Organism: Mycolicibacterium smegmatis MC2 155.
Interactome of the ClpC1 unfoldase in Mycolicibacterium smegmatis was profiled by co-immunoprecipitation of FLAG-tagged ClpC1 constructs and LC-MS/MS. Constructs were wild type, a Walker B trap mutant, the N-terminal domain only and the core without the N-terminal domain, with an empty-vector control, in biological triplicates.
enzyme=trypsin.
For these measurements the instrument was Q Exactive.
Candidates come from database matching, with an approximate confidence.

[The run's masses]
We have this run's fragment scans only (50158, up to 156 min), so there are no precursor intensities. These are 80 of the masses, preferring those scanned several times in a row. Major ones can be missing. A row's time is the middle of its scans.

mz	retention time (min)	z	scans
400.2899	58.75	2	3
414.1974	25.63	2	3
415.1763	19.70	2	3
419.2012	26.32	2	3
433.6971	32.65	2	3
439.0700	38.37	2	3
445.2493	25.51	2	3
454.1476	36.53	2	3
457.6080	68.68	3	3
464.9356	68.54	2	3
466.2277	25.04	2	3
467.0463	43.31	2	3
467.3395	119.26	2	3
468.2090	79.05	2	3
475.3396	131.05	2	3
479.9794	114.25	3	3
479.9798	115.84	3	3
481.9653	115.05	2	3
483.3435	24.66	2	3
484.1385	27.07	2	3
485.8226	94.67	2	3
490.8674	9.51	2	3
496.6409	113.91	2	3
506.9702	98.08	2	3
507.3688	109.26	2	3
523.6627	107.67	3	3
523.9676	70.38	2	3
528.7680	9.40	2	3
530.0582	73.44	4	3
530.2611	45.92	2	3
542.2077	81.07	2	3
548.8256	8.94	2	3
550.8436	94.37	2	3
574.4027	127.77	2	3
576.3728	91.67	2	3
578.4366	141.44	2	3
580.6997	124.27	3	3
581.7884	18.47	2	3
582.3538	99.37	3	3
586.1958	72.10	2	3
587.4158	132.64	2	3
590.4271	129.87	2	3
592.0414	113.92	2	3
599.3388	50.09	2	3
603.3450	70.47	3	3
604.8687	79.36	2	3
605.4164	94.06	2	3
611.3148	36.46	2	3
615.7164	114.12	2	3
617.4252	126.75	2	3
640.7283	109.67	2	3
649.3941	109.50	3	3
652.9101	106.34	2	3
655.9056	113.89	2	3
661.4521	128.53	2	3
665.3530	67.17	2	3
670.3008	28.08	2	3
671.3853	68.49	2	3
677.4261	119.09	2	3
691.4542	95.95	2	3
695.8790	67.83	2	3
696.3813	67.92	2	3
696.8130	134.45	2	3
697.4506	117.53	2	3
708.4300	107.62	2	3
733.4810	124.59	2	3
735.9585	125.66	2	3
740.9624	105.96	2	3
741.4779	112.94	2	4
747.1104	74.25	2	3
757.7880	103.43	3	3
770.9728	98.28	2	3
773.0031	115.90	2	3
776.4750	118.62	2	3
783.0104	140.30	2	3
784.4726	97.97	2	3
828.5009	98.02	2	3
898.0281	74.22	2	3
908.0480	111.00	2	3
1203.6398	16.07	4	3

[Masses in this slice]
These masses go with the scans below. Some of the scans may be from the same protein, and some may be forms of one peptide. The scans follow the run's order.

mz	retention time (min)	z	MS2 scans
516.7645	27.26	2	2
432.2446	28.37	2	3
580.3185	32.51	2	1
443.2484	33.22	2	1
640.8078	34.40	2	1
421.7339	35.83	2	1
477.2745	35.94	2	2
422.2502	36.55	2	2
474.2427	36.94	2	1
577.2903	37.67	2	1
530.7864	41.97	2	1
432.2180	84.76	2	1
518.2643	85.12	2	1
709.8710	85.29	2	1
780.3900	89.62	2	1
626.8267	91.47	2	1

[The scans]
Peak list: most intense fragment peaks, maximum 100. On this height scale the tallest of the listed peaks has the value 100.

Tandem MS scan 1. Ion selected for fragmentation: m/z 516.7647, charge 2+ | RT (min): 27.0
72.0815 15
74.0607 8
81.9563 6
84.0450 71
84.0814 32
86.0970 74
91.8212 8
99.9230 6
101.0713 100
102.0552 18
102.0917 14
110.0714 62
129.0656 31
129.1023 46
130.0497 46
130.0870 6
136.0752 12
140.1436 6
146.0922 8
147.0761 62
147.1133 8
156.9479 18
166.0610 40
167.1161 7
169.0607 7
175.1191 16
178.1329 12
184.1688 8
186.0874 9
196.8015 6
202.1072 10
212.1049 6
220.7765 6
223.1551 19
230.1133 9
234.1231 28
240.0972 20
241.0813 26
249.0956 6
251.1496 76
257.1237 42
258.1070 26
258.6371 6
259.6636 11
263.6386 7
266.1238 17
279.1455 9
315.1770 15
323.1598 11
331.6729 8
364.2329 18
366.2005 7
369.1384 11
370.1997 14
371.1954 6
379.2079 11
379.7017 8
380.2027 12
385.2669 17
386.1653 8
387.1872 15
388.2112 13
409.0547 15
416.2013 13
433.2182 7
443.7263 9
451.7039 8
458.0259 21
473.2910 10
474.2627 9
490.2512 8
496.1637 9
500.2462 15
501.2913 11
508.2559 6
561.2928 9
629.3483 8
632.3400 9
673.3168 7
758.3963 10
Ions assigned: 84.05 = imm(E-H2O), 86.10 = imm(L/I), 101.07 = imm(Q), 102.06 = imm(E), 110.07 = imm(H), 129.07 = y1-H2O, 130.05 = y1-NH3, 147.08 = y1, 223.16 = a2, 251.15 = b2, 257.12 = y2-H2O, 258.11 = y2-NH3, 315.18 = b5^2, 364.23 = b3, 379.21 = internal IHQ, 379.70 = b6^2, 386.17 = y3-H2O, 443.73 = b7^2, 451.70 = y7-NH3^2, 501.29 = b4, 508.26 = prec-NH3^2, 629.35 = b5, 758.40 = b6
Leading candidate: IHIHQEQQ [fairly confident, 95%]

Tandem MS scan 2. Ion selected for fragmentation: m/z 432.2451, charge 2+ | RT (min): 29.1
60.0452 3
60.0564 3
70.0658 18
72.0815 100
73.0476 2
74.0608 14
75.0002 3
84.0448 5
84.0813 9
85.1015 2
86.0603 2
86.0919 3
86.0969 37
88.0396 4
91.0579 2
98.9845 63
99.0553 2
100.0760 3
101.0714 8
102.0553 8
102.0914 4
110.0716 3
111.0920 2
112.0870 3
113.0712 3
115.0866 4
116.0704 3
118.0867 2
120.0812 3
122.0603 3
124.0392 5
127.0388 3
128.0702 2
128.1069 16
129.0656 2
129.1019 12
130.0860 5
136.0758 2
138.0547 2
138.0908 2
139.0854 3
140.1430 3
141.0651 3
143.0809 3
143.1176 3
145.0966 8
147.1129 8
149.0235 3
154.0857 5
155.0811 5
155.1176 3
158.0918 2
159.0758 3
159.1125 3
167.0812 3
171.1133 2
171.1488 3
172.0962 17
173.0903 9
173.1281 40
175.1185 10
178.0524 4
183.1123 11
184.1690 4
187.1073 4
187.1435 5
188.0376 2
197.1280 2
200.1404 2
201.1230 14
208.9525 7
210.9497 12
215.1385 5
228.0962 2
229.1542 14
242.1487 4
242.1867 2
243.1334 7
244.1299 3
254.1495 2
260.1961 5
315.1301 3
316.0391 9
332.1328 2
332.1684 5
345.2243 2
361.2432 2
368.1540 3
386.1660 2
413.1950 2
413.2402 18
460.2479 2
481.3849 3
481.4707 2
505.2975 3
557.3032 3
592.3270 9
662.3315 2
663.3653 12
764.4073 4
Ions assigned: 60.05 = imm(S), 72.08 = imm(V), 74.06 = imm(T), 84.08 = imm(K-NH3), 86.10 = imm(L/I), 129.10 = y1-H2O, 130.09 = y1-NH3, 147.11 = y1, 173.13 = a2, 183.11 = b2-H2O, 201.12 = b2, 242.19 = y2-H2O, 254.15 = b3-H2O, 260.20 = y2, 361.24 = y3, 505.30 = y5, 592.33 = y6, 663.37 = y7, 764.41 = y8
Leading candidate: VTASGSTLK [fairly confident, 95%]

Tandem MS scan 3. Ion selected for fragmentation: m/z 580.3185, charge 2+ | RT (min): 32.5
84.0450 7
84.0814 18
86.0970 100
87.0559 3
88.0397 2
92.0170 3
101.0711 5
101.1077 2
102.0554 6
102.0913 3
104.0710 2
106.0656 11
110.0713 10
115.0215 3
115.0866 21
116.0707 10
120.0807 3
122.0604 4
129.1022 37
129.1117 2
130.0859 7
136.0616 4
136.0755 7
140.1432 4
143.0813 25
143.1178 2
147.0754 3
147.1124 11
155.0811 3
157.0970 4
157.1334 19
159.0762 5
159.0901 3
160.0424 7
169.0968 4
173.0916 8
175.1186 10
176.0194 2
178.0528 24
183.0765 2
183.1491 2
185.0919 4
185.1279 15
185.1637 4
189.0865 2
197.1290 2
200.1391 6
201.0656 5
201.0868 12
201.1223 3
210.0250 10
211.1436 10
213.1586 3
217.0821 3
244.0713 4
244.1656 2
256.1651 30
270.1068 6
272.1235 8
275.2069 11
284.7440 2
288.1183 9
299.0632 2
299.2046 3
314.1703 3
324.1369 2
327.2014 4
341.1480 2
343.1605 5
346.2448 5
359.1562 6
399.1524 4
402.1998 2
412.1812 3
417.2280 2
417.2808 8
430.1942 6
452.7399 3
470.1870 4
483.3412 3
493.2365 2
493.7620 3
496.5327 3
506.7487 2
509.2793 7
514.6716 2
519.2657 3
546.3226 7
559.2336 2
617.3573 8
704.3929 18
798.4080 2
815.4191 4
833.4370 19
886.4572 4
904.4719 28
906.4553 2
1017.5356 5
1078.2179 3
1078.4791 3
Ions assigned: 84.05 = imm(E-H2O), 84.08 = imm(K-NH3), 86.10 = imm(L/I), 101.11 = imm(K), 102.06 = imm(E), 115.09 = a2, 129.10 = y1-H2O, 130.09 = y1-NH3, 143.08 = b2, 147.11 = y1, 157.13 = internal AL-CO, 159.08 = internal SA, 173.09 = internal AE-CO, 183.08 = internal AE-H2O, 185.13 = internal AL, 189.09 = internal ES-CO, 200.14 = internal AK, 201.09 = internal AE, 217.08 = internal ES, 256.17 = b3, 270.11 = internal AES-H2O, 272.12 = internal AEA, 275.21 = y2, 288.12 = internal AES, 299.20 = a4, 314.17 = internal LAE, 327.20 = b4, 343.16 = internal AEAA, 346.24 = y3, 359.16 = internal AESA, 417.28 = y4, 452.74 = y9^2, 509.28 = y10^2, 546.32 = y5, 617.36 = y6, 704.39 = y7, 815.42 = y8-H2O, 833.44 = y8, 886.46 = y9-H2O, 904.47 = y9
Leading candidate: AALAESAEAAKK [confident, 99%]

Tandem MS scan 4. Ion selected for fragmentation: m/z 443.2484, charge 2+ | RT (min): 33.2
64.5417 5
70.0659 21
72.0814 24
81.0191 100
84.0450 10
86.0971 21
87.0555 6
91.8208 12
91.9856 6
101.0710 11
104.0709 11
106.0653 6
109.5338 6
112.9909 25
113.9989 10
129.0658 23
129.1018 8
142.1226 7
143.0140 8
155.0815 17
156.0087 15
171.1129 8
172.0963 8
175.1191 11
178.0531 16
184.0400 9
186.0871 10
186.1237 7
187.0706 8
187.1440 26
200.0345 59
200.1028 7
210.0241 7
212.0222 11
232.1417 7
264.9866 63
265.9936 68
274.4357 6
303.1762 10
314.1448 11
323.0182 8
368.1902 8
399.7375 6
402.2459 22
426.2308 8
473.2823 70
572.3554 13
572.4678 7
Ions assigned: 72.08 = imm(V), 87.06 = imm(N), 101.07 = a2, 129.07 = b2, 175.12 = y1, 200.10 = b3, 232.14 = y2, 303.18 = y3, 314.14 = b4, 402.25 = y4, 473.28 = y5, 572.36 = y6
Leading candidate: AGANVAVAGR [confident, 99%]

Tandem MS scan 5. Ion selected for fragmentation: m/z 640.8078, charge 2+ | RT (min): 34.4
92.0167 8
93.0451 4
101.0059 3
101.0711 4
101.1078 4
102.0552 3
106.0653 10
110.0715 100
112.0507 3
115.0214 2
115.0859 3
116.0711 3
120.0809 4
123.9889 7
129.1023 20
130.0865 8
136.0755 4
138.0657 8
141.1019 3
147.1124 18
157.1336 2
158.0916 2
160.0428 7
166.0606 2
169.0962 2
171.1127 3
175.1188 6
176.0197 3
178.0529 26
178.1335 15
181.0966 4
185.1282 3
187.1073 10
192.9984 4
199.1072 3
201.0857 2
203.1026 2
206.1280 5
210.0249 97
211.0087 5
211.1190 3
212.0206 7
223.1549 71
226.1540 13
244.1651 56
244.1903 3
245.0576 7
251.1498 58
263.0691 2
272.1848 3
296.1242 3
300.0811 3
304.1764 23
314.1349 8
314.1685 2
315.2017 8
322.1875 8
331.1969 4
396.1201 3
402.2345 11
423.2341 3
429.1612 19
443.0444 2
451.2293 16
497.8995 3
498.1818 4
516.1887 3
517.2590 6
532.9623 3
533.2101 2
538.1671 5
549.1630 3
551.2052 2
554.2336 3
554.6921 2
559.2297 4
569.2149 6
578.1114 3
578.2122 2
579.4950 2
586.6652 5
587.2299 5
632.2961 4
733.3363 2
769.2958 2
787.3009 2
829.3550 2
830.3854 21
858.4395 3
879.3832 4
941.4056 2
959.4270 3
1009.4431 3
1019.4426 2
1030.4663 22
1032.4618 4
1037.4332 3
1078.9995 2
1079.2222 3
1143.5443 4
Ions assigned: 101.11 = imm(K), 102.06 = imm(E), 110.07 = imm(H), 129.10 = y1-H2O, 130.09 = y1-NH3, 141.10 = internal AP-CO, 147.11 = y1, 157.13 = internal LA-CO, 169.10 = internal AP, 171.11 = internal PT-CO, 181.10 = internal PT-H2O, 185.13 = internal LA, 199.11 = internal PT, 201.09 = internal AE, 223.15 = a2, 226.15 = y2-H2O, 244.17 = y2, 251.15 = b2, 296.12 = internal PTD-H2O, 304.18 = b3-H2O, 314.13 = internal PTD, 314.17 = internal LAE, 315.20 = y3, 322.19 = b3, 402.23 = y4, 423.23 = a4, 429.16 = internal PTDD, 451.23 = b4, 516.19 = internal PTDDS, 517.26 = y5, 587.23 = internal PTDDSA, 733.34 = y7, 830.39 = y8, 879.38 = b8, 959.43 = y9, 1019.44 = b10-H2O, 1030.47 = y10, 1143.54 = y11
Leading candidate: HLAEPTDDSAPK [confident, 99%]

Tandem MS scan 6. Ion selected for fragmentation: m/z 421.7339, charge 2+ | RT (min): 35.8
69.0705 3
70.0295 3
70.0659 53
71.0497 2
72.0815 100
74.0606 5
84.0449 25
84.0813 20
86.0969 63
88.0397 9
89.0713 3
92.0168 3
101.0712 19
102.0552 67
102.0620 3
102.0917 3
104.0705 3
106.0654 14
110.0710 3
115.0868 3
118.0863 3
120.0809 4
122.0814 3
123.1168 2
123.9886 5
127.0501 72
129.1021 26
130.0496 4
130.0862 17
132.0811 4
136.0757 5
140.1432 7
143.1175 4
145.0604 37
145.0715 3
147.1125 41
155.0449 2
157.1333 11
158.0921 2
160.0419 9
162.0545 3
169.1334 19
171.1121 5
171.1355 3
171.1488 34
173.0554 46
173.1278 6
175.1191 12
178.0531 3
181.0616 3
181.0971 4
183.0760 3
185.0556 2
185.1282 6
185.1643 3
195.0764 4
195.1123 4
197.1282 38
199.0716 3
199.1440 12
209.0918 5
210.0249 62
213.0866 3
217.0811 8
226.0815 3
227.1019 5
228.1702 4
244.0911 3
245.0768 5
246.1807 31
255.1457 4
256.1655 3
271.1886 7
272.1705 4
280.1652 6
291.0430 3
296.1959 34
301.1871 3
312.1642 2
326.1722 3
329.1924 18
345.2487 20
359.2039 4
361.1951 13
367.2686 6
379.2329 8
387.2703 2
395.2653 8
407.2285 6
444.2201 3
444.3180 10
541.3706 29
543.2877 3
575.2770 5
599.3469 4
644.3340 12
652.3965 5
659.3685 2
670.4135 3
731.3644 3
Ions assigned: 70.07 = imm(P), 72.08 = imm(V), 84.04 = imm(E-H2O), 84.08 = imm(K-NH3), 88.04 = imm(D), 102.06 = imm(E), 129.10 = y1-H2O, 130.09 = y1-NH3, 145.06 = a2, 147.11 = y1, 155.04 = b2-H2O, 173.06 = b2, 228.17 = y2-H2O, 246.18 = y2, 271.19 = y5^2, 296.20 = internal PVV, 326.17 = internal EPV, 345.25 = y3, 395.27 = internal PVVV, 444.32 = y4, 541.37 = y5, 652.40 = y6-H2O, 670.41 = y6
Leading candidate: GDEPVVVK [confident, 99%]

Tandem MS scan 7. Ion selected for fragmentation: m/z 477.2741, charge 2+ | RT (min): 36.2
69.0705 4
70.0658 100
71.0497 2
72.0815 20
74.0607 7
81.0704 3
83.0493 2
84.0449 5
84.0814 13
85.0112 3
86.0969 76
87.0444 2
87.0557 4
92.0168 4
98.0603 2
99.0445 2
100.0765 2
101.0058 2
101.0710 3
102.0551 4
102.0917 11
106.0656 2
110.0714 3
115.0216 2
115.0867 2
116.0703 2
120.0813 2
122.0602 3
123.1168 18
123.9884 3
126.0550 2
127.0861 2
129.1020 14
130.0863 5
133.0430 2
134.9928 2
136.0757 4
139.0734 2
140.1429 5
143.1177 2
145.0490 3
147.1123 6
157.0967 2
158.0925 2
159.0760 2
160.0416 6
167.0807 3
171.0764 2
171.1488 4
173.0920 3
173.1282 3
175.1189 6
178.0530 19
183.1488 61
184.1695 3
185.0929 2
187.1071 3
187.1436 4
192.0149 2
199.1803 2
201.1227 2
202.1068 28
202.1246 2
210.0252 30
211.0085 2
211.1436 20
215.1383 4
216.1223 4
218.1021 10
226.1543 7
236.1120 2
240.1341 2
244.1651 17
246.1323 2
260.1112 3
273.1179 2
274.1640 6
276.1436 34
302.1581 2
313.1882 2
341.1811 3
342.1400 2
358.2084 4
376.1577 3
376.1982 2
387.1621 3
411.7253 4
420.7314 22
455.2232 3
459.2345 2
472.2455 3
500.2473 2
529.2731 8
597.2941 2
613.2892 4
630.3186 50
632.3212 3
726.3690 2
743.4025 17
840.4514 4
Ions assigned: 70.07 = imm(P), 74.06 = imm(T), 84.08 = imm(K-NH3), 86.10 = imm(L/I), 87.06 = imm(N), 129.10 = y1-H2O, 130.09 = y1-NH3, 147.11 = y1, 159.08 = internal TG, 183.15 = a2, 187.14 = internal IT-CO, 211.14 = b2, 215.14 = internal IT, 226.15 = y2-H2O, 244.17 = y2, 273.12 = internal TGN, 341.18 = y3-NH3, 358.21 = y3, 387.16 = internal TGNN, 411.73 = y8-H2O^2, 420.73 = y8^2, 455.22 = y4-NH3, 472.25 = y4, 529.27 = y5, 597.29 = internal PITGNN, 613.29 = y6-NH3, 630.32 = y6, 726.37 = y7-NH3, 743.40 = y7, 840.45 = y8
Leading candidate: IPITGNNPK [confident, 99%]

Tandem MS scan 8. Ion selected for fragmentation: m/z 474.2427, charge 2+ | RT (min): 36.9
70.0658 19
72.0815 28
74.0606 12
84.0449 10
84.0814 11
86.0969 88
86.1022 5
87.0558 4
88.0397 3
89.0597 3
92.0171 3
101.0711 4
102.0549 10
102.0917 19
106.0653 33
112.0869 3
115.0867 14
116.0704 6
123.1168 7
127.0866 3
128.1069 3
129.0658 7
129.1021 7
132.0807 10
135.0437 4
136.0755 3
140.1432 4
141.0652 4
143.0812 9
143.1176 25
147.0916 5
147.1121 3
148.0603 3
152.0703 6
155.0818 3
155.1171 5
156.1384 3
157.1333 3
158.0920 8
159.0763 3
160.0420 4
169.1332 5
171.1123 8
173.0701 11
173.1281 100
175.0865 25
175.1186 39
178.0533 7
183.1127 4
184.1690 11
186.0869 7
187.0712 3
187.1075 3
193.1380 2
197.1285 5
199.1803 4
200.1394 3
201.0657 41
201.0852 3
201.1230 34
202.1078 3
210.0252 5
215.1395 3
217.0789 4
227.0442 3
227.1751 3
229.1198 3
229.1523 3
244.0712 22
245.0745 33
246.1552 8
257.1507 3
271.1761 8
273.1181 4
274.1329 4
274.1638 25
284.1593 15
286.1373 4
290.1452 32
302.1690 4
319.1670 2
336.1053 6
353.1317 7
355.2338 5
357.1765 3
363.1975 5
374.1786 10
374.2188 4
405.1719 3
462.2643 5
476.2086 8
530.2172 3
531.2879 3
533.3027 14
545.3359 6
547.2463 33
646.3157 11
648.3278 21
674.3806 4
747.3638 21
Ions assigned: 72.08 = imm(V), 74.06 = imm(T), 86.10 = imm(L/I), 88.04 = imm(D), 112.09 = imm(R-NH3), 115.09 = internal AA-CO, 143.08 = internal AA, 143.12 = internal VA-CO, 158.09 = y1-NH3, 159.08 = internal AD-CO, 171.11 = internal VA, 173.13 = a2, 175.12 = y1, 183.11 = b2-H2O, 187.07 = internal AD, 197.13 = internal LT-H2O, 201.12 = b2, 215.14 = internal LT, 273.12 = y2-NH3, 284.16 = b3-H2O, 290.15 = y2, 302.17 = b3, 357.18 = internal VAAD, 405.17 = y3, 476.21 = y4, 530.22 = y5-NH3, 547.25 = y5, 646.32 = y6, 747.36 = y7
Leading candidate: SLTVAADDR [confident, 99%]

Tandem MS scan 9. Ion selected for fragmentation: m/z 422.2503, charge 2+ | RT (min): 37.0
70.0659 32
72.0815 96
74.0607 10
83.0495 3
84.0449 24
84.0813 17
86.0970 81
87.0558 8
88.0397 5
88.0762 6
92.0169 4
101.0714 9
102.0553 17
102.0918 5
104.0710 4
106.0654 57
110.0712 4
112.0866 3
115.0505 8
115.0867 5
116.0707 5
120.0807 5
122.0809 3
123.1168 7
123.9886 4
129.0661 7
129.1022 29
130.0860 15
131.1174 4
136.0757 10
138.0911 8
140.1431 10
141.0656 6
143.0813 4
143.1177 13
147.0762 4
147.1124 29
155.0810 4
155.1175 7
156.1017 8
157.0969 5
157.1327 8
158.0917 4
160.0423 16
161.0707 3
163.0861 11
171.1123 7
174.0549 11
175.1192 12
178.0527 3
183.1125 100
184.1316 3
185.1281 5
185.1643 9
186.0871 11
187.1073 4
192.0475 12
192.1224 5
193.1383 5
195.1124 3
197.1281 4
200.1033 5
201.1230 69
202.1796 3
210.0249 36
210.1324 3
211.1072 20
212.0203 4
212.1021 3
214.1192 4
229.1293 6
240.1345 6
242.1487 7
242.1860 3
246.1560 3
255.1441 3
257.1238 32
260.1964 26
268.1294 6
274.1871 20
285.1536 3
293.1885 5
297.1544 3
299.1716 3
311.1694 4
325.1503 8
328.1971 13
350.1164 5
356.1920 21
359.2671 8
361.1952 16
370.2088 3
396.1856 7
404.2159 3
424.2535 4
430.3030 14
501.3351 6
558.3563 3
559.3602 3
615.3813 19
Ions assigned: 72.08 = imm(V), 84.04 = imm(E-H2O), 84.08 = imm(K-NH3), 86.10 = imm(L/I), 102.06 = a1, 129.10 = y1-H2O, 130.09 = y1-NH3, 147.11 = y1, 186.09 = internal GGA, 200.10 = internal GAA, 201.12 = a2, 211.11 = b2-H2O, 214.12 = internal VGG, 242.15 = internal AAV, 242.19 = y2-H2O, 257.12 = internal GGAA, 260.20 = y2, 268.13 = b3-H2O, 285.15 = internal VGGA, 299.17 = internal GAAV, 325.15 = b4-H2O, 359.27 = y3, 396.19 = b5-H2O, 430.30 = y4, 501.34 = y5, 558.36 = y6, 615.38 = y7
Leading candidate: EVGGAAVIK [confident, 99%]

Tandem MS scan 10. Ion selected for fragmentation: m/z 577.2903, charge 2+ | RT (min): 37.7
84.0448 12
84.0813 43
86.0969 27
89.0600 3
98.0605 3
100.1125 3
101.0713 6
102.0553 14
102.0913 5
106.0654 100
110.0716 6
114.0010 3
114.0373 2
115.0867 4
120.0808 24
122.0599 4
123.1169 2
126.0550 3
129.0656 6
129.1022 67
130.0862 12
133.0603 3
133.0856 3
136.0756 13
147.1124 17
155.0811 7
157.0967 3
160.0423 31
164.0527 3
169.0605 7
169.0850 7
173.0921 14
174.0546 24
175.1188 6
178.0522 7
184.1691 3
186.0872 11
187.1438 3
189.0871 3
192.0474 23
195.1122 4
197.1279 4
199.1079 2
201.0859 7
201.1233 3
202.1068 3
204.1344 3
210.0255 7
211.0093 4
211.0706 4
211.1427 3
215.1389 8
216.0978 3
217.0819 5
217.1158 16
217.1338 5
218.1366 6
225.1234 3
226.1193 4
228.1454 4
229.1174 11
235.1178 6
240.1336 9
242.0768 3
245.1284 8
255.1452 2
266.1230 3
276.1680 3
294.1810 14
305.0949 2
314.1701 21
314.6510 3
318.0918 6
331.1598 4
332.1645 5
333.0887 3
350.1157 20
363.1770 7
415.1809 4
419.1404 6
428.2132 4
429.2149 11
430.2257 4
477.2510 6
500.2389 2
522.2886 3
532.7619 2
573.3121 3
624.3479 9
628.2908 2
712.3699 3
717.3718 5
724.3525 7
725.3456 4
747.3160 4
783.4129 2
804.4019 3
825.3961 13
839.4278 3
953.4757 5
Ions assigned: 84.04 = imm(E-H2O), 84.08 = imm(K-NH3), 86.10 = imm(L/I), 102.06 = imm(E), 120.08 = imm(F), 129.10 = y1-H2O, 130.09 = y1-NH3, 147.11 = y1, 173.09 = a2, 201.09 = b2, 276.17 = y2-H2O, 294.18 = y2, 430.23 = b4, 477.25 = y8^2, 500.24 = b5-NH3, 522.29 = y4, 532.76 = y9-H2O^2, 724.35 = y6, 747.32 = b7, 825.40 = y7, 953.48 = y8
Leading candidate: AEKTSDDIFK [confident, 99%]

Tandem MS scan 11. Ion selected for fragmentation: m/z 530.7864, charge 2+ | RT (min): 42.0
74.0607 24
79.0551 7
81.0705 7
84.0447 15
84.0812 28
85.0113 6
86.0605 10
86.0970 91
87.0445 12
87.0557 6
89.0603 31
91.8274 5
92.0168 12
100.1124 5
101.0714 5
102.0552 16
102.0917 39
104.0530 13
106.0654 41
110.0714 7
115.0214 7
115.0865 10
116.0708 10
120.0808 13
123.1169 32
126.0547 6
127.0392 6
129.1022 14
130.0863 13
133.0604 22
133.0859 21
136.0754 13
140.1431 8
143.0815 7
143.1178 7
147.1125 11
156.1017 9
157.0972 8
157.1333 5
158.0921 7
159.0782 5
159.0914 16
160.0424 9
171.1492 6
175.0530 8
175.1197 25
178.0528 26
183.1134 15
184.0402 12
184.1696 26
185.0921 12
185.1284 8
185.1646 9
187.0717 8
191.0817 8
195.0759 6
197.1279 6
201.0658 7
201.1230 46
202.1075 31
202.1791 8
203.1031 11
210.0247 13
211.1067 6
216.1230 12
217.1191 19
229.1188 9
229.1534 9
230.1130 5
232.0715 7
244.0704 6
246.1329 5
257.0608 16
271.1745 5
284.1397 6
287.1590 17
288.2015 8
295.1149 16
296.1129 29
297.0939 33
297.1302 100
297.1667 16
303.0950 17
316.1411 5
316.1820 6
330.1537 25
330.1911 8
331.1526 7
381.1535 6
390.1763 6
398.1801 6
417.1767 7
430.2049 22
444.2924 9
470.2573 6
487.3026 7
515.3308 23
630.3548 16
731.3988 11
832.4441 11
Ions assigned: 74.06 = imm(T), 84.04 = imm(E-H2O), 86.10 = imm(L/I), 102.06 = a1, 158.09 = y1-NH3, 175.12 = y1, 201.12 = a2, 211.11 = b2-H2O, 229.12 = b2, 271.17 = y2-NH3, 288.20 = y2, 444.29 = y4, 515.33 = y5, 630.35 = y6, 731.40 = y7, 832.44 = y8
Leading candidate: EVTTDAGVLR [confident, 99%]

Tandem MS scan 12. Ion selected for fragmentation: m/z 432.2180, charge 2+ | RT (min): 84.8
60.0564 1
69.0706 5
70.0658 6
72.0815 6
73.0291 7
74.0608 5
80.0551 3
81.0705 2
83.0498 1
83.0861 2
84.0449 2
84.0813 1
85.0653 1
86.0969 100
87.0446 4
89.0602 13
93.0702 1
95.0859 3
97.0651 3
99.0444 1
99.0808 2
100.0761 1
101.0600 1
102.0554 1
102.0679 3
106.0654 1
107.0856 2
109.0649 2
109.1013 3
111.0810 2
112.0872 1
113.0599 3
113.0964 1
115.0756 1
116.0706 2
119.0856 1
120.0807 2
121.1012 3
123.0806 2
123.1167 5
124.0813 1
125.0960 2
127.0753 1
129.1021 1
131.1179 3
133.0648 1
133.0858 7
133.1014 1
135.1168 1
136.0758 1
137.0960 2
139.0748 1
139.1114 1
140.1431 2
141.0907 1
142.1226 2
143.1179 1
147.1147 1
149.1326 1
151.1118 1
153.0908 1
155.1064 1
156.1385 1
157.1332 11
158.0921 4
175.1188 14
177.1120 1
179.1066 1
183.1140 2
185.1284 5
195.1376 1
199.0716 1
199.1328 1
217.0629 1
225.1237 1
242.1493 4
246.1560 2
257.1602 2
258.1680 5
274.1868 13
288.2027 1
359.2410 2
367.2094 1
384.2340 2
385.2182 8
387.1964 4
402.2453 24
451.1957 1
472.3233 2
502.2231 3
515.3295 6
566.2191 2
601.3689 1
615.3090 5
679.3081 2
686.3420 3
Ions assigned: 84.04 = imm(E-H2O), 86.10 = imm(L/I), 102.06 = imm(E), 112.09 = imm(R-NH3), 158.09 = y1-NH3, 175.12 = y1, 199.07 = b2-CH4SO, 246.16 = y2, 359.24 = y3, 472.32 = y4, 601.37 = y5
Leading candidate: M(+15.99)DEILAR [fairly confident, 95%]

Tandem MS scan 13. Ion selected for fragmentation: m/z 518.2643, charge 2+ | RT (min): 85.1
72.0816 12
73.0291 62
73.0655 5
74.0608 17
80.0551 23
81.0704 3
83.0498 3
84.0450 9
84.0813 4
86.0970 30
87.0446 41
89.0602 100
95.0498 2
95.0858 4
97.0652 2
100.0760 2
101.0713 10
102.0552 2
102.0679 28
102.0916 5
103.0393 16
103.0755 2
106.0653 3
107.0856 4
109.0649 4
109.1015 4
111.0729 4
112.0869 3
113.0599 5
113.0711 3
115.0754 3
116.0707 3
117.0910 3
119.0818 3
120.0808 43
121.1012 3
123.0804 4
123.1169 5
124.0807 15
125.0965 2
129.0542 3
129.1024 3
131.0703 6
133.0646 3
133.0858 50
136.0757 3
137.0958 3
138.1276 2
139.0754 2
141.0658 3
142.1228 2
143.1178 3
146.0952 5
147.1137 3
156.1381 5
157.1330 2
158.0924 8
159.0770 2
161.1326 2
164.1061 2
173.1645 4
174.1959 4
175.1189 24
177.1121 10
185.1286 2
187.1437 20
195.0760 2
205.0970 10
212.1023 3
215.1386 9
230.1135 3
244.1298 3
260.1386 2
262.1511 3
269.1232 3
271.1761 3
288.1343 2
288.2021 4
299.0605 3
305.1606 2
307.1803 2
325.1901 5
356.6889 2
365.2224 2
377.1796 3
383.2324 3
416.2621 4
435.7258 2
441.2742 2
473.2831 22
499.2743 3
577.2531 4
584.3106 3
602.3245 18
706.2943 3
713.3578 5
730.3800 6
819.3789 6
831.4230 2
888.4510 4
Ions assigned: 74.06 = imm(T), 84.05 = imm(E-H2O), 86.10 = imm(L/I), 101.07 = imm(Q), 102.06 = imm(E), 112.09 = imm(R-NH3), 120.08 = imm(F), 158.09 = y1-NH3, 175.12 = y1, 205.10 = b2, 271.18 = y2-NH3, 288.13 = b3-H2O, 288.20 = y2, 356.69 = y7-H2O^2, 416.26 = y4, 435.73 = y9-H2O^2, 473.28 = y5, 584.31 = y6-H2O, 602.32 = y6, 713.36 = y7-NH3, 730.38 = y7, 831.42 = y8, 888.45 = y9
Leading candidate: FGTQEGGALR [confident, 99%]

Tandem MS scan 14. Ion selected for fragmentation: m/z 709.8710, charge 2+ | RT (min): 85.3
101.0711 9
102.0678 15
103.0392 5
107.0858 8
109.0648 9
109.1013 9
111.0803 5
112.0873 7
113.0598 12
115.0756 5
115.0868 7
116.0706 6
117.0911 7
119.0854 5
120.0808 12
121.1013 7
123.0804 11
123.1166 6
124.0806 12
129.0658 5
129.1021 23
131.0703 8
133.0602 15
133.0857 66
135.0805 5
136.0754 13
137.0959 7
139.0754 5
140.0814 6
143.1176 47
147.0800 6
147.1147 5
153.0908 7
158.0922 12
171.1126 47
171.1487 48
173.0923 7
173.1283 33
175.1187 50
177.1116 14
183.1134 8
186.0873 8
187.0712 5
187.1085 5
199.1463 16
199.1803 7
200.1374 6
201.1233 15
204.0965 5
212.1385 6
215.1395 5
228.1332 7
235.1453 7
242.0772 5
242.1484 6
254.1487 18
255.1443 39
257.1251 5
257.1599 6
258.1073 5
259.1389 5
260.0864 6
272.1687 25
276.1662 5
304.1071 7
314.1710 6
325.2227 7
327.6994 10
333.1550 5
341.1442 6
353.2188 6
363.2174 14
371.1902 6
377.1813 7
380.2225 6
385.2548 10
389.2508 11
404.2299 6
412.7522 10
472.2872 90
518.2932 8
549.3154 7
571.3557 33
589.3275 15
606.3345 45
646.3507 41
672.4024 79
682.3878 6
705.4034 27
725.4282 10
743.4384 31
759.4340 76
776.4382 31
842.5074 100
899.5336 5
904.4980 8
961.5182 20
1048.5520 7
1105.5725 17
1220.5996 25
Ions assigned: 101.07 = imm(Q), 112.09 = imm(R-NH3), 120.08 = imm(F), 158.09 = y1-NH3, 171.15 = a2, 175.12 = y1, 186.09 = internal GGA, 199.15 = b2, 228.13 = internal AVG, 242.08 = internal DGS-H2O, 257.13 = internal GQA, 257.16 = y2-NH3, 260.09 = internal DGS, 314.17 = b3, 333.16 = internal GGAF, 371.19 = b4, 404.23 = y3-NH3, 549.32 = y5, 606.33 = y6, 705.40 = y7, 776.44 = y8, 904.50 = y9, 961.52 = y10, 1048.55 = y11, 1105.57 = y12, 1220.60 = y13
Leading candidate: VVDGSGQAVGGAFVR [confident, 99%]

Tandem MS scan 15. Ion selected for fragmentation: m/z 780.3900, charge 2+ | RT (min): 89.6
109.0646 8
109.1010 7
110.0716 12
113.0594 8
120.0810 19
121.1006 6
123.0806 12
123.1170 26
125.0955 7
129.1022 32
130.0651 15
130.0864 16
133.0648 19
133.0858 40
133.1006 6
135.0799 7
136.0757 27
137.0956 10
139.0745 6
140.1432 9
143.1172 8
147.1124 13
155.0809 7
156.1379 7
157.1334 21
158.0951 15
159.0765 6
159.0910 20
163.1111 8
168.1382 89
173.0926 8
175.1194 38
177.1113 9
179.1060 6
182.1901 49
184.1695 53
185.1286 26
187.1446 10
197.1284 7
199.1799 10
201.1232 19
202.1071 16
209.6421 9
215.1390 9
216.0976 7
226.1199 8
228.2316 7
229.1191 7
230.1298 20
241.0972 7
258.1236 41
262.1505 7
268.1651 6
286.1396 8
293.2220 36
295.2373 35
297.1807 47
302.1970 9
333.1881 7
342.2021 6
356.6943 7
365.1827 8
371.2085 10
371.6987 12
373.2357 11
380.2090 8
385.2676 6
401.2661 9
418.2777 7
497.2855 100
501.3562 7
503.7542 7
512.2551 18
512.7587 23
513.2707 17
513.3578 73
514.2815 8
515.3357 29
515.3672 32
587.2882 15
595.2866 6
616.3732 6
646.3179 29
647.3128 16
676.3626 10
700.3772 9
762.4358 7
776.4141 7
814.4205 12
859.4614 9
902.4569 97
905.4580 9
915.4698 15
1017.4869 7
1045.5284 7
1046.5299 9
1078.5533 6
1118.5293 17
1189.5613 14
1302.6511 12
Ions assigned: 158.10 = y1-NH3, 159.09 = imm(W), 175.12 = y1, 230.13 = a2, 258.12 = b2, 333.19 = y3, 371.21 = b3, 595.29 = y11^2, 676.36 = y6, 902.46 = y8, 1017.49 = y9, 1118.53 = y10, 1189.56 = y11, 1302.65 = y12
Leading candidate: WALATDPETLESAR [confident, 99%]

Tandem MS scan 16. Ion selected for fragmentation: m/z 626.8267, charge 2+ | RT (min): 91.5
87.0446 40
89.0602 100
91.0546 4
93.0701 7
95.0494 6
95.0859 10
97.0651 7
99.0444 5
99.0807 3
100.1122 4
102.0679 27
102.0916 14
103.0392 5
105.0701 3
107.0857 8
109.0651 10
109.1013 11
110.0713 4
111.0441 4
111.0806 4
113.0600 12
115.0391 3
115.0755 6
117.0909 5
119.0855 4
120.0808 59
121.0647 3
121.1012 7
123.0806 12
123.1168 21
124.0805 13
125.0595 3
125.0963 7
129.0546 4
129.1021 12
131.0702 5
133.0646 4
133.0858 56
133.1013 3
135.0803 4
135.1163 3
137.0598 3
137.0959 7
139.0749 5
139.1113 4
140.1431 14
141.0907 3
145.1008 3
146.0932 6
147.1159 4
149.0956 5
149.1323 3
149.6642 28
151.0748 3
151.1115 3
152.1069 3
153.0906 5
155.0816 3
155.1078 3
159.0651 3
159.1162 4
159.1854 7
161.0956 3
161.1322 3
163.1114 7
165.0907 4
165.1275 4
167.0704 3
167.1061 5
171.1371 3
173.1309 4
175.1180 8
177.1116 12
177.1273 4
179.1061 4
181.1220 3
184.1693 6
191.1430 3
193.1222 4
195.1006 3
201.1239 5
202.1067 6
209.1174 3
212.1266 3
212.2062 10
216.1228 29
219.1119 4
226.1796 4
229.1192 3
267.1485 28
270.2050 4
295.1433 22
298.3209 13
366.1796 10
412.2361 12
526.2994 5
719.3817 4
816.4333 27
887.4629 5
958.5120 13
Ions assigned: 120.08 = imm(F), 175.12 = y1, 267.15 = a2, 295.14 = b2, 366.18 = b3, 719.38 = y6, 816.43 = y7, 887.46 = y8, 958.51 = y9
Leading candidate: FFAAPGTWTVR [tentative, 55%] or another sequence or form [tentative, 45%]

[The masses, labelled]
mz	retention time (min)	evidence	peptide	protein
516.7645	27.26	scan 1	IHIHQEQQ	5-oxoprolinase (ATP-hydrolyzing) (I7G417)
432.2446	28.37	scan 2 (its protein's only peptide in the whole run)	VTASGSTLK	ThiS family protein (A0R1X3) (rests on one peptide)
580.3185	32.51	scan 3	AALAESAEAAKK	atpFH
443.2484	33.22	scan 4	AGANVAVAGR	Short-chain dehydrogenase/reductase SDR (I7FEB9)
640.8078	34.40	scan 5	HLAEPTDDSAPK	atpFH
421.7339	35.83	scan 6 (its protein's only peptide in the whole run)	GDEPVVVK	Isochorismatase hydrolase (A0R239) (rests on one peptide)
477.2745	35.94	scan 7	IPITGNNPK	glnA
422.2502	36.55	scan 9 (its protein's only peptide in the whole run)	EVGGAAVIK	purK (rests on one peptide)
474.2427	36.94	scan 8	SLTVAADDR	5-oxoprolinase (ATP-hydrolyzing) (I7G417)
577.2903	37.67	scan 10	AEKTSDDIFK	glnA
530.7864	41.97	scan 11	EVTTDAGVLR	Alpha/beta-fold C-C bond hydrolase (I7G7R3)
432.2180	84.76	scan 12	M(+15.99)DEILAR	CRP-like cAMP-activated global transcriptional regulator (I7GFH6)
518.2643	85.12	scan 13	FGTQEGGALR	CRP-like cAMP-activated global transcriptional regulator (I7GFH6)
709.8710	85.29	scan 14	VVDGSGQAVGGAFVR	MSMEG_5790
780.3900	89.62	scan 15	WALATDPETLESAR	Alpha/beta-fold C-C bond hydrolase (I7G7R3)
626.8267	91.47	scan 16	FFAAPGTWTVR (uncertain)	MSMEG_5790, if the peptide is right

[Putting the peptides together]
- Scans 1 and 8: 2 peptides of 5-oxoprolinase (ATP-hydrolyzing) (MSMEI_3879, I7G417). These scans cover residues 310-318 and 439-446 of its 446 residues.
- Scans 3 and 5: 2 peptides of ATP synthase subunit b-delta (atpFH, A0R203). These scans cover residues 39-50 and 222-233 of its 445 residues.
- Scans 7 and 10: 2 peptides of Glutamine synthetase (glnA, A0R079). These scans cover residues 2-11 and 353-361 of its 478 residues.
- Scans 11 and 15: 2 peptides of Alpha/beta-fold C-C bond hydrolase (MSMEI_2827, I7G7R3). These scans cover residues 24-33 and 193-206 of its 298 residues.
- Scans 12 and 13: 2 peptides of CRP-like cAMP-activated global transcriptional regulator (MSMEI_6029, I7GFH6). These scans cover residues 1-7 and 161-170 of its 224 residues.